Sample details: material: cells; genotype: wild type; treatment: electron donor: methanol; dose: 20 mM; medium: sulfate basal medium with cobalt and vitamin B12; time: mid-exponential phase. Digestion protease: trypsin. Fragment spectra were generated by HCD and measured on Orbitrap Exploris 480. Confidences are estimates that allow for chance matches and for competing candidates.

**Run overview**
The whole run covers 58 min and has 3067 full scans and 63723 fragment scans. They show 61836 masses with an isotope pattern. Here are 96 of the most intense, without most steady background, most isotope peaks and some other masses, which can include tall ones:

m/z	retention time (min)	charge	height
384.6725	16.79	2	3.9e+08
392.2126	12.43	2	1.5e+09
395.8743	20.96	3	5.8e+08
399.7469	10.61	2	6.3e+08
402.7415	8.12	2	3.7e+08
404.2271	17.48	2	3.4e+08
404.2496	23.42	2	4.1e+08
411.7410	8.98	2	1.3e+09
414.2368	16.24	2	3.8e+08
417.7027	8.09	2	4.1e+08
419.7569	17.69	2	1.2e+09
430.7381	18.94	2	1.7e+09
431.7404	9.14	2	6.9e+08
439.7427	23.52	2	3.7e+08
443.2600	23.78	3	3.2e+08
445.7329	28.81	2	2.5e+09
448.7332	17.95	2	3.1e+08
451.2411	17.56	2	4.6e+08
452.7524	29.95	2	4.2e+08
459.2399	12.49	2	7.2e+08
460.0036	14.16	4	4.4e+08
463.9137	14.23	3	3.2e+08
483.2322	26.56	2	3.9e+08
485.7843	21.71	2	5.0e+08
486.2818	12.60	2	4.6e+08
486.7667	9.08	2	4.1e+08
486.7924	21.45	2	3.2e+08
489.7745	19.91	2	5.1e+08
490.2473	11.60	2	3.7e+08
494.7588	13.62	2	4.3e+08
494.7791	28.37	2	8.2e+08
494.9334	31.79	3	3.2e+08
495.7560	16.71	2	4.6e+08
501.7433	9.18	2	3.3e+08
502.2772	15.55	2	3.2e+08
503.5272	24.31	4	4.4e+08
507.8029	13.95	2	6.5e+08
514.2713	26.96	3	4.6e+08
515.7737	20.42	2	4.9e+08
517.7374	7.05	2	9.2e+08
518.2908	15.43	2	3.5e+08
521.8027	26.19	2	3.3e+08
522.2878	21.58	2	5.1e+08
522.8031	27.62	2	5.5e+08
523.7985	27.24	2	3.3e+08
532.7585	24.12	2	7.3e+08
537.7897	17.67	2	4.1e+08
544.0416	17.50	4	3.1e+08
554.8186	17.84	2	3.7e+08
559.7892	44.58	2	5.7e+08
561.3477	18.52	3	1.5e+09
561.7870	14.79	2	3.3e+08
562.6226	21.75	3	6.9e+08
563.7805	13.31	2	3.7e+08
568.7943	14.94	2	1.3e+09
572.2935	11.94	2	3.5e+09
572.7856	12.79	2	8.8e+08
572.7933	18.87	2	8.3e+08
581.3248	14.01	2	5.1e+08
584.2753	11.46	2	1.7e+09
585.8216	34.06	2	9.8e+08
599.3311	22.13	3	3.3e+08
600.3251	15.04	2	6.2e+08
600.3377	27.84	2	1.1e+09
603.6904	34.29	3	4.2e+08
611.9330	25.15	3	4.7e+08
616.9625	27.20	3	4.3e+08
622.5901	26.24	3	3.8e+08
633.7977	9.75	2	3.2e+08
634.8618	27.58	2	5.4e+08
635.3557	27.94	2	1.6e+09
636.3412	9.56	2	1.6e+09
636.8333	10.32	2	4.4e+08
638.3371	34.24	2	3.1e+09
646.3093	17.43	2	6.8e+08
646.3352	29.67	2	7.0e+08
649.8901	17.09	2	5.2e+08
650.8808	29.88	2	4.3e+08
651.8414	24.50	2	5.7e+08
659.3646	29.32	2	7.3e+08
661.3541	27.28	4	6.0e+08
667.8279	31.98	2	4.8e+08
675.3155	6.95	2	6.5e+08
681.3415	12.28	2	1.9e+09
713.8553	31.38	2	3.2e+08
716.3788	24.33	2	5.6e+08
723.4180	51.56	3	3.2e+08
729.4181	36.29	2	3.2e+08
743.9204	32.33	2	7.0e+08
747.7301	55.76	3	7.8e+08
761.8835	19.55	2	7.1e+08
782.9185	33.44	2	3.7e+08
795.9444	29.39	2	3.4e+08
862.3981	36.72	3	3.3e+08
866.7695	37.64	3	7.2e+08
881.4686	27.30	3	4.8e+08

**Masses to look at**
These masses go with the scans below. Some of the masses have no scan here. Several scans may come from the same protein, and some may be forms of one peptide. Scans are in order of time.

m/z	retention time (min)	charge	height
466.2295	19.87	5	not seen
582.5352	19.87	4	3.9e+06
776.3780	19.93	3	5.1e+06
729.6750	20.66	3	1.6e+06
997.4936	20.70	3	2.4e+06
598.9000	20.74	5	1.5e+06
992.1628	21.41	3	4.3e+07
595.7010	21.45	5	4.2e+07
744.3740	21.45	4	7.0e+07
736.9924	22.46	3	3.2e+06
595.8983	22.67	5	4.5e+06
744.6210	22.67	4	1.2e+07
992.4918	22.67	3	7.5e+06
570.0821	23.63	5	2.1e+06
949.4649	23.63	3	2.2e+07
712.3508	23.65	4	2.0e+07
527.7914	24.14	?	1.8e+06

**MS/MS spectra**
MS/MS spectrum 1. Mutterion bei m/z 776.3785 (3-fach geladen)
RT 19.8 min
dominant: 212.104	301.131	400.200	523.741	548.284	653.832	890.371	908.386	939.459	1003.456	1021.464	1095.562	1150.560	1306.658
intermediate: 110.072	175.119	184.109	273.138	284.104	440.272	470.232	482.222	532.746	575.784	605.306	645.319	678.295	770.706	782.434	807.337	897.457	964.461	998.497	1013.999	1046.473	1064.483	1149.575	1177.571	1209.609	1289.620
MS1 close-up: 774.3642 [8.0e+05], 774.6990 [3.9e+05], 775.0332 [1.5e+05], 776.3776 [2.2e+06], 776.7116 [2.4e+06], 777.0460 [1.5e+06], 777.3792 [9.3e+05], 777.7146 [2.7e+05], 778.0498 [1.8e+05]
Ion assignments: 440.272 -> y4; 782.434 -> y7 +ENV; 897.457 -> y8 +D; 998.497 -> y9 +T; 1095.562 -> y10 +P; 548.284 -> y10 2+; 1209.609 -> y11 +N; 605.306 -> y11 2+; 1306.658 -> y12 +P; 653.832 -> y12 2+; 964.461 -> y17 2+; 1013.999 -> y18 2+ +V; 301.131 -> b2 +YH; 400.200 -> b3 +V; 678.295 -> b5 +YD; 807.337 -> b6 +E; 908.386 -> b7 +T; 1021.464 -> b8 +I; 1289.620 -> y12-NH3; 645.319 -> y12-NH3 2+; 890.371 -> b7-H2O; 1003.456 -> b8-H2O; 273.138 -> a2; 770.706 -> parent-NH3 3+; 184.109 -> internal PN-CO; 212.104 -> internal PN; 110.072 -> imm H
First choice: YHVYDETIPNPTDENVHKGV
Confidence: 99%
Protein: L-threonine dehydrogenase (C3Y92_00550, A0A4P6HFU0, Solidesulfovibrio carbinolicus)

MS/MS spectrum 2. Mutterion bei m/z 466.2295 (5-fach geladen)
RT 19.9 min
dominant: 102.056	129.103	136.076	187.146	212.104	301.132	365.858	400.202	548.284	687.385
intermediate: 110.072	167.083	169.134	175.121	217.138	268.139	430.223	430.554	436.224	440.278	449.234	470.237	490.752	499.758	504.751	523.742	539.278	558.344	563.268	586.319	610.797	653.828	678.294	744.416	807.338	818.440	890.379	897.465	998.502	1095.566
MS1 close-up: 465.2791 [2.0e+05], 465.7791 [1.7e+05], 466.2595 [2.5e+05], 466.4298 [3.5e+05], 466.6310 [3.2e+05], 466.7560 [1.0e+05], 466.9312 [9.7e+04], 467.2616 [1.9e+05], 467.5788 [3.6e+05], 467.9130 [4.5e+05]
Same neutral mass as scan 1, at another charge and at about the same time. Shared peaks include scan 1's b3, b5, b6, y8, y9, y10, y10 2+ and y12 2+.
Ion assignments: 897.465 -> y8; 449.234 -> y8 2+; 998.502 -> y9 +T; 499.758 -> y9 2+; 1095.566 -> y10 +P; 548.284 -> y10 2+; 365.858 -> y10 3+; 653.828 -> y12 2+ +PN; 436.224 -> y12 3+; 301.132 -> b2 +YH; 400.202 -> b3 +V; 563.268 -> b4 +Y; 678.294 -> b5 +D; 807.338 -> b6 +E; 490.752 -> y9-H2O 2+; 539.278 -> y10-H2O 2+; 890.379 -> b7-H2O; 212.104 -> internal PN; 102.056 -> imm E; 110.072 -> imm H; 136.076 -> imm Y
First choice: YHVYDETIPNPTDENVHKGV
Confidence: 90%
Protein: L-threonine dehydrogenase (C3Y92_00550, A0A4P6HFU0, Solidesulfovibrio carbinolicus)

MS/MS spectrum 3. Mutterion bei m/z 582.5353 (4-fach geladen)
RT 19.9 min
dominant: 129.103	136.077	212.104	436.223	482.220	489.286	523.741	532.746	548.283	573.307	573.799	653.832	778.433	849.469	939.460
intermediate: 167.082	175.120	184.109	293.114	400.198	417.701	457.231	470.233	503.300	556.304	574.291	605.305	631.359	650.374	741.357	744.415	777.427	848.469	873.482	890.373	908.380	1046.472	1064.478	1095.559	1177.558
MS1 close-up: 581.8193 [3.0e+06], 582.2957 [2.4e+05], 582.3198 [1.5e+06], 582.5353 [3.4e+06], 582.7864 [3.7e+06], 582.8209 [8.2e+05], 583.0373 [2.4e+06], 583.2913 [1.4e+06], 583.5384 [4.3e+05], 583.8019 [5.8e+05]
Same neutral mass as scan 2, at another charge and at about the same time. Shared peaks include that scan's y10, y10 2+, y12 2+ and y12 3+.
Ion assignments: 1095.559 -> y10; 548.283 -> y10 2+; 605.305 -> y11 2+ +N; 653.832 -> y12 2+ +P; 436.223 -> y12 3+; 890.373 -> b7-H2O; 136.077 -> imm Y
First choice: YHVYDETIPNPTDENVHKGV
Confidence: 90%
Protein: L-threonine dehydrogenase (C3Y92_00550, A0A4P6HFU0, Solidesulfovibrio carbinolicus)

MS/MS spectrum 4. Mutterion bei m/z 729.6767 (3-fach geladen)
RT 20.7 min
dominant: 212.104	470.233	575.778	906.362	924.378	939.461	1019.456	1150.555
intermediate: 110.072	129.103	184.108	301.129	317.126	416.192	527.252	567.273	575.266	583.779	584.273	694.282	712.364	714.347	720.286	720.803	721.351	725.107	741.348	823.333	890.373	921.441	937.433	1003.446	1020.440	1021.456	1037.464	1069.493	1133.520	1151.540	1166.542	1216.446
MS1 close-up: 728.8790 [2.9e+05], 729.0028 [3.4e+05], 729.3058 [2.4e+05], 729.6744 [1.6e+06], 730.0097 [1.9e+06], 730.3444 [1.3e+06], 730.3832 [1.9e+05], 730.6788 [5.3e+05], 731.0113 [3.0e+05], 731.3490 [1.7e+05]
Ion assignments: 741.348 -> y6; 939.461 -> y8 +PT; 470.233 -> y8 2+; 527.252 -> y9 2+ +N; 1150.555 -> y10 +P; 575.778 -> y10 2+; 317.126 -> b2 +YH(ox); 416.192 -> b3 +V; 694.282 -> b5 +YD; 823.333 -> b6 +E; 924.378 -> b7 +T; 1037.464 -> b8 +I; 129.103 -> y1-H2O; 921.441 -> y8-H2O; 1133.520 -> y10-NH3; 567.273 -> y10-NH3 2+; 906.362 -> b7-H2O; 1019.456 -> b8-H2O; 184.108 -> internal PN-CO; 212.104 -> internal PN; 110.072 -> imm H
First choice: YH(ox)VYDETIPNPTDENVHK
Confidence: 70%
Not ruled out: anything else (30%)
Protein: L-threonine dehydrogenase (C3Y92_00550, A0A4P6HFU0, Solidesulfovibrio carbinolicus), if the peptide is right

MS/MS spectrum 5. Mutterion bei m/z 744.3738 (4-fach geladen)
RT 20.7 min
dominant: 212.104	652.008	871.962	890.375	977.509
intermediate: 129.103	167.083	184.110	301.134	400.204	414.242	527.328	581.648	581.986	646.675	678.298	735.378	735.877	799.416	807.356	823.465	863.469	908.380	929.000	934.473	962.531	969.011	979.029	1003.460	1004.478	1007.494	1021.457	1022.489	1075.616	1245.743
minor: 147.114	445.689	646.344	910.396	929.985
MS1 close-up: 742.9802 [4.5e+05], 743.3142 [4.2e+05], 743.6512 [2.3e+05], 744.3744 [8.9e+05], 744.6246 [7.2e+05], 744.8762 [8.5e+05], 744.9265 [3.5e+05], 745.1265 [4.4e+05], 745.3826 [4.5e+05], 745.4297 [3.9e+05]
Against scan 1, this peptide measures about 647.35 Da heavier. Recurring here: that scan's b2, b3, b5, b7 and b8. Moved by the same mass, divided by the ion's charge: that scan's y10 2+ to 871.962 (y15 2+ here), y11 2+ to 929.000 (y16 2+ here), y12 2+ to 977.509 (y17 2+ here).
Ion assignments: 147.114 -> y1 +K; 871.962 -> y15 2+; 581.648 -> y15 3+; 929.000 -> y16 2+ +N; 977.509 -> y17 2+ +P; 652.008 -> y17 3+; 301.134 -> b2 +YH; 400.204 -> b3 +V; 678.298 -> b5 +YD; 908.380 -> b7 +ET; 1021.457 -> b8 +I; 129.103 -> y1-H2O; 969.011 -> y17-NH3 2+; 890.375 -> b7-H2O; 445.689 -> b7-H2O 2+; 1003.460 -> b8-H2O; 184.110 -> internal PN-CO; 212.104 -> internal PN; 581.986 -> y15 3+ isotope
First choice: YHVYDETIPNPTDENVHKGVEVYKK
Confidence: 90%
Protein: L-threonine dehydrogenase (C3Y92_00550, A0A4P6HFU0, Solidesulfovibrio carbinolicus)

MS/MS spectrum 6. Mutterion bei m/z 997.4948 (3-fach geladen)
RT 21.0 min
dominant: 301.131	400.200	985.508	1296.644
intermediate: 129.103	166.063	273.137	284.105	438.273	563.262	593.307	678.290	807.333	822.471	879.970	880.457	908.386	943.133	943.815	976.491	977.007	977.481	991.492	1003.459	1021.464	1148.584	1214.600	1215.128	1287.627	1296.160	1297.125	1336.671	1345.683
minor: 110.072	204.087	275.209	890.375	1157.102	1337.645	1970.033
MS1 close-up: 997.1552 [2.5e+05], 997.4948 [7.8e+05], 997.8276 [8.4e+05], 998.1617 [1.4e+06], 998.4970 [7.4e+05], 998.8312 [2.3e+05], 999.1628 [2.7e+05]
Ion assignments: 275.209 -> y2 +KK; 438.273 -> y3 +Y; 822.471 -> y7; 879.970 -> y15 2+; 1970.033 -> y17 +PN; 985.508 -> y17 2+; 1157.102 -> y20 2+ +ETI; 1214.600 -> y21 2+ +D; 1296.160 -> y22 2+ +Y; 1345.683 -> y23 2+ +V; 301.131 -> b2 +YH; 400.200 -> b3 +V; 563.262 -> b4 +Y; 678.290 -> b5 +D; 807.333 -> b6 +E; 908.386 -> b7 +T; 1021.464 -> b8 +I; 129.103 -> y1-H2O; 976.491 -> y17-H2O 2+; 977.007 -> y17-NH3 2+; 1148.584 -> y20-NH3 2+; 1287.627 -> y22-NH3 2+; 1336.671 -> y23-H2O 2+; 890.375 -> b7-H2O; 1003.459 -> b8-H2O; 273.137 -> a2; 991.492 -> parent-H2O 3+; 110.072 -> imm H
First choice: YHVYDETIPNPTDENVH(ox)KGVEVYKK
Confidence: 25%
Not ruled out: YHVYDETIPNP(ox)TDENVHKGVEVYKK (10%); anything else (65%)
Protein: L-threonine dehydrogenase (C3Y92_00550, A0A4P6HFU0, Solidesulfovibrio carbinolicus), if the peptide is right

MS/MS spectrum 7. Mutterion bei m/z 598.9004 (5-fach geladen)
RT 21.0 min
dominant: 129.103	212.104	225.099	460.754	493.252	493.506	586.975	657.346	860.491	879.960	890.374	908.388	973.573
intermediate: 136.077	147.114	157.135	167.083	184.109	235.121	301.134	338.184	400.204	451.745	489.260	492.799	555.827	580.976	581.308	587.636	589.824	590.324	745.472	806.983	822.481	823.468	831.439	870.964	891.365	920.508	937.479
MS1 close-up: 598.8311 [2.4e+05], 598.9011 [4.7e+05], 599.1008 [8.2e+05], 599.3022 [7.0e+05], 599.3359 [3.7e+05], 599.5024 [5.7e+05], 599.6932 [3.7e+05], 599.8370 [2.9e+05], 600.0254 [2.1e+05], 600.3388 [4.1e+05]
Ion assignments: 147.114 -> y1 +K; 822.481 -> y7; 831.439 -> y14 2+; 879.960 -> y15 2+ +P; 586.975 -> y15 3+; 657.346 -> y17 3+ +PN; 301.134 -> b2 +YH; 400.204 -> b3 +V; 908.388 -> b7; 129.103 -> y1-H2O; 870.964 -> y15-H2O 2+; 890.374 -> b7-H2O; 136.077 -> imm Y
First choice: YHVYDETIPNPTDENVH(ox)KGVEVYKK
Confidence: 35%
Not ruled out: anything else (65%)
Protein: L-threonine dehydrogenase (C3Y92_00550, A0A4P6HFU0, Solidesulfovibrio carbinolicus), if the peptide is right

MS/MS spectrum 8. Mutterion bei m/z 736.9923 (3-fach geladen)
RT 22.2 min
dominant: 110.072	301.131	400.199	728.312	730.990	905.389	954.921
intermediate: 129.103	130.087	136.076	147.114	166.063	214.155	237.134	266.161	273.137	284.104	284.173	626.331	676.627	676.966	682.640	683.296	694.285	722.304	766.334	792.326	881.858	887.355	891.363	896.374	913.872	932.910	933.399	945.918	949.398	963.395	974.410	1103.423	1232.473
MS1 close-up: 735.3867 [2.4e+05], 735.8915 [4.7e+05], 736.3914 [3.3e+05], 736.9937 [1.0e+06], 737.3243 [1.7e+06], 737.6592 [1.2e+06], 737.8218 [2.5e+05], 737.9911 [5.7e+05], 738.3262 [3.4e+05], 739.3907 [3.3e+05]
Ion assignments: 147.114 -> y1 +K; 284.173 -> y2 +H; 626.331 -> y5 +ENV; 766.334 -> y13 2+; 905.389 -> y15 2+ +YD; 954.921 -> y16 2+ +V; 682.640 -> y17 3+ +H; 301.131 -> b2 +YH; 400.199 -> b3 +V; 792.326 -> b13 2+; 913.872 -> b15 2+ +EN; 963.395 -> b16 2+ +V; 129.103 -> y1-H2O; 130.087 -> y1-NH3; 266.161 -> y2-H2O; 896.374 -> y15-H2O 2+; 945.918 -> y16-H2O 2+; 273.137 -> a2; 730.990 -> parent-H2O 3+; 237.134 -> internal HV; 110.072 -> imm H; 136.076 -> imm Y
First choice: YHVYDETIPNPTDENVHK with a calcium ion in place of two protons (+37.947 Da) (unlocalised)
Confidence: 40%
Not ruled out: anything else (60%)
Protein: L-threonine dehydrogenase (C3Y92_00550, A0A4P6HFU0, Solidesulfovibrio carbinolicus), if the peptide is right

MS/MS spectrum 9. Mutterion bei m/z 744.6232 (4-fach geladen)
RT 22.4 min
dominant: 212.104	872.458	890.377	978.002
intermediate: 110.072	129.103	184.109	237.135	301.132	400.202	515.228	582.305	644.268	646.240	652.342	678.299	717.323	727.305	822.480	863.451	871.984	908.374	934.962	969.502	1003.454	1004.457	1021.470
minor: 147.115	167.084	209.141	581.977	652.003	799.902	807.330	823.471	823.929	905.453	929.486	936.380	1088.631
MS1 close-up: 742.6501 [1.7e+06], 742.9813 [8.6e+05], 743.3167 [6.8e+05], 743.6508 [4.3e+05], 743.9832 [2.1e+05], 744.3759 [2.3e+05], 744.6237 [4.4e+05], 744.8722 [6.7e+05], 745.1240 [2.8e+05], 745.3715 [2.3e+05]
Compared with scan 5, this peptide measures about 1.00 Da heavier. Shared peaks include that scan's b2, b3, b5, b7, b8 and y1. Shifted by that mass, divided by the ion's charge: that scan's y15 2+ to 872.458, y15 3+ to 581.977, y16 2+ to 929.486, y17 2+ to 978.002, y17 3+ to 652.342.
Ion assignments: 147.115 -> y1 +K; 822.480 -> y7; 823.929 -> y14 2+; 872.458 -> y15 2+ +P; 581.977 -> y15 3+; 929.486 -> y16 2+ +N; 978.002 -> y17 2+ +P; 652.342 -> y17 3+; 301.132 -> b2 +YH; 400.202 -> b3 +V; 678.299 -> b5 +YD; 807.330 -> b6 +E; 908.374 -> b7 +T; 1021.470 -> b8 +I; 129.103 -> y1-H2O; 863.451 -> y15-H2O 2+; 969.502 -> y17-NH3 2+; 890.377 -> b7-H2O; 1003.454 -> b8-H2O; 1004.457 -> b17-H2O 2+; 184.109 -> internal PN-CO; 209.141 -> internal HV-CO; 212.104 -> internal PN; 237.135 -> internal HV; 515.228 -> internal HVYD; 110.072 -> imm H
First choice: YHVYDETIPNPTDEN(deam)VHKGVEVYKK
Confidence: 65%
Not ruled out: anything else (35%)
Protein: L-threonine dehydrogenase (C3Y92_00550, A0A4P6HFU0, Solidesulfovibrio carbinolicus), if the peptide is right

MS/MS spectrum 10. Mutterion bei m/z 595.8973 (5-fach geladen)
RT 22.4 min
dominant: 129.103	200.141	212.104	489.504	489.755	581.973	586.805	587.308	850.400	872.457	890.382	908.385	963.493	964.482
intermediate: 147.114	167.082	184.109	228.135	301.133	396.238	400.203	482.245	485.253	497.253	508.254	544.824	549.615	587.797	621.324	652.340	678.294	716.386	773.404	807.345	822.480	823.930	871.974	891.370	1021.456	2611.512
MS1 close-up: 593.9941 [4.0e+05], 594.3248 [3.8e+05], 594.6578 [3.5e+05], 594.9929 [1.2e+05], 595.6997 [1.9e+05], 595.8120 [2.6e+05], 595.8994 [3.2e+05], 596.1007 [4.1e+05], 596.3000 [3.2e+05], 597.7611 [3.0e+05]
Relative to scan 5, the neutral mass is about 0.98 Da heavier. The peaks in common include scan 5's b2, b3, b5, b7 and y1. Moved by the same mass, divided by the ion's charge: that scan's y15 2+ to 872.457, y15 3+ to 581.973, y17 3+ to 652.340.
Ion assignments: 147.114 -> y1 +K; 822.480 -> y7; 396.238 -> y10 3+ +VHK; 773.404 -> y13 2+ +DEN(deam); 823.930 -> y14 2+ +T; 872.457 -> y15 2+ +P; 581.973 -> y15 3+; 652.340 -> y17 3+ +PN; 301.133 -> b2 +YH; 400.203 -> b3 +V; 678.294 -> b5 +YD; 807.345 -> b6 +E; 908.385 -> b7 +T; 129.103 -> y1-H2O; 890.382 -> b7-H2O
First choice: YHVYDETIPNPTDEN(deam)VHKGVEVYKK
Confidence: 85%
Not ruled out: anything else (15%)
Protein: L-threonine dehydrogenase (C3Y92_00550, A0A4P6HFU0, Solidesulfovibrio carbinolicus)

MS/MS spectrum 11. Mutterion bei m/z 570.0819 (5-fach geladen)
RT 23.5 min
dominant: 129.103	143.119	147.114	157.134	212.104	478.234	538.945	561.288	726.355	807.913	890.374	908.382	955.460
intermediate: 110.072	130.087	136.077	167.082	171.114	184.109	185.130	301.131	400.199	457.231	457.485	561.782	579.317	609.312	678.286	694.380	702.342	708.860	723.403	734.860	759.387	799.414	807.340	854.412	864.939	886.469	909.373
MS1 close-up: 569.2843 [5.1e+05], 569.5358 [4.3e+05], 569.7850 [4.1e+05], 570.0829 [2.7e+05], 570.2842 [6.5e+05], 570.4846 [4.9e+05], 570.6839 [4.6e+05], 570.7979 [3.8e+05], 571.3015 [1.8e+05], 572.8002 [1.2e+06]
Relative to scan 5, this peptide measures about 128.09 Da lighter. The peaks in common include that scan's b2, b3, b5, b7 and y1. Moved by the same mass, divided by the ion's charge: scan 5's y15 2+ to 807.913 (y14 2+ here), y15 3+ to 538.945 (y14 3+ here), y16 2+ to 864.939 (y15 2+ here), y17 3+ to 609.312 (y16 3+ here).
Ion assignments: 147.114 -> y1 +K; 694.380 -> y6; 708.860 -> y12 2+; 759.387 -> y13 2+ +T; 807.913 -> y14 2+ +P; 538.945 -> y14 3+; 864.939 -> y15 2+ +N; 609.312 -> y16 3+ +P; 301.131 -> b2 +YH; 400.199 -> b3 +V; 678.286 -> b5 +YD; 807.340 -> b6 +E; 908.382 -> b7 +T; 129.103 -> y1-H2O; 130.087 -> y1-NH3; 890.374 -> b7-H2O; 184.109 -> internal PN-CO; 212.104 -> internal PN; 110.072 -> imm H; 136.077 -> imm Y
First choice: YHVYDETIPNPTDENVHKGVEVYK
Confidence: 99%
Protein: L-threonine dehydrogenase (C3Y92_00550, A0A4P6HFU0, Solidesulfovibrio carbinolicus)
Likely interfering peptide: ALTQM(ox)GDFLK (2+), giving 185.130 -> b2; 579.317 -> y5; 726.355 -> y6; 854.412 -> y7; 955.460 -> y8

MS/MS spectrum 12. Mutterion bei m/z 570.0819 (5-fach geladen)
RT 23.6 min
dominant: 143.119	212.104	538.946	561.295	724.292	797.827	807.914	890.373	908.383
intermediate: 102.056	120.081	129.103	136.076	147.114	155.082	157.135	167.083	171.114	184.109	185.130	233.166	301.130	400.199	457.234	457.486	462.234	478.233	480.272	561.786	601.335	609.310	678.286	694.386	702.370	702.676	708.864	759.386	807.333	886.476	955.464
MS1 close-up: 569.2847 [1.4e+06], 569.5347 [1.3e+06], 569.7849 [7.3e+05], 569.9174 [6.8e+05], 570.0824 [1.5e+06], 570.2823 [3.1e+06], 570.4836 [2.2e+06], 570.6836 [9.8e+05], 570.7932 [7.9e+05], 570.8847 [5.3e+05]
The same precursor as scan 11 and at about the same time. Shared peaks include scan 11's b7, y1, y6, y12 2+, y13 2+, y14 2+, y14 3+ and y16 3+.
Ion assignments: 147.114 -> y1 +K; 694.386 -> y6; 480.272 -> y8 2+ +HK; 708.864 -> y12 2+; 759.386 -> y13 2+ +T; 807.914 -> y14 2+ +P; 538.946 -> y14 3+; 609.310 -> y16 3+ +PN; 301.130 -> b2 +YH; 400.199 -> b3 +V; 678.286 -> b5 +YD; 807.333 -> b6 +E; 908.383 -> b7 +T; 129.103 -> y1-H2O; 890.373 -> b7-H2O; 184.109 -> internal PN-CO; 212.104 -> internal PN; 102.056 -> imm E; 136.076 -> imm Y
First choice: YHVYDETIPNPTDENVHKGVEVYK
Confidence: 99%
Protein: L-threonine dehydrogenase (C3Y92_00550, A0A4P6HFU0, Solidesulfovibrio carbinolicus)

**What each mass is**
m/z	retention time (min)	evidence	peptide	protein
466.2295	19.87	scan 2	YHVYDETIPNPTDENVHKGV	L-threonine dehydrogenase (A0A4P6HFU0)
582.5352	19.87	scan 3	YHVYDETIPNPTDENVHKGV	L-threonine dehydrogenase (A0A4P6HFU0)
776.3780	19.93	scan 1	YHVYDETIPNPTDENVHKGV	L-threonine dehydrogenase (A0A4P6HFU0)
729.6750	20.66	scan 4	YH(ox)VYDETIPNPTDENVHK (uncertain)	L-threonine dehydrogenase (A0A4P6HFU0), if the peptide is right
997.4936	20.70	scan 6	YHVYDETIPNPTDENVH(ox)KGVEVYKK (only a guess)	L-threonine dehydrogenase (A0A4P6HFU0), if the peptide is right
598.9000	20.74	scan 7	YHVYDETIPNPTDENVH(ox)KGVEVYKK (only a guess)	L-threonine dehydrogenase (A0A4P6HFU0), if the peptide is right
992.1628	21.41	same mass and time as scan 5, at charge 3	YHVYDETIPNPTDENVHKGVEVYKK	L-threonine dehydrogenase (A0A4P6HFU0)
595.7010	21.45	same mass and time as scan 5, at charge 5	YHVYDETIPNPTDENVHKGVEVYKK	L-threonine dehydrogenase (A0A4P6HFU0)
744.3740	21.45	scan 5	YHVYDETIPNPTDENVHKGVEVYKK	L-threonine dehydrogenase (A0A4P6HFU0)
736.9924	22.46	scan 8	YHVYDETIPNPTDENVHK with a calcium ion in place of two protons (+37.947 Da); the site is not settled (only a guess)	L-threonine dehydrogenase (A0A4P6HFU0), if the peptide is right
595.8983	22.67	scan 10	YHVYDETIPNPTDEN(deam)VHKGVEVYKK	L-threonine dehydrogenase (A0A4P6HFU0)
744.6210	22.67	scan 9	YHVYDETIPNPTDEN(deam)VHKGVEVYKK (uncertain)	L-threonine dehydrogenase (A0A4P6HFU0), if the peptide is right
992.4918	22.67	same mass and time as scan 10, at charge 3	YHVYDETIPNPTDEN(deam)VHKGVEVYKK	L-threonine dehydrogenase (A0A4P6HFU0)
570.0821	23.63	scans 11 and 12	YHVYDETIPNPTDENVHKGVEVYK	L-threonine dehydrogenase (A0A4P6HFU0)
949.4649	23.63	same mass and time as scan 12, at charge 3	YHVYDETIPNPTDENVHKGVEVYK	L-threonine dehydrogenase (A0A4P6HFU0)
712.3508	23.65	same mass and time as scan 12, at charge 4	YHVYDETIPNPTDENVHKGVEVYK	L-threonine dehydrogenase (A0A4P6HFU0)
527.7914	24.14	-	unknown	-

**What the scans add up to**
- Scans 1, 2, 3, 5, 10, 11 and 12: 3 peptides of L-threonine dehydrogenase (C3Y92_00550, A0A4P6HFU0, Solidesulfovibrio carbinolicus). These scans cover residues 66-90 of its 393 residues. Scans 4, 6, 7, 8 and 9 may belong here too.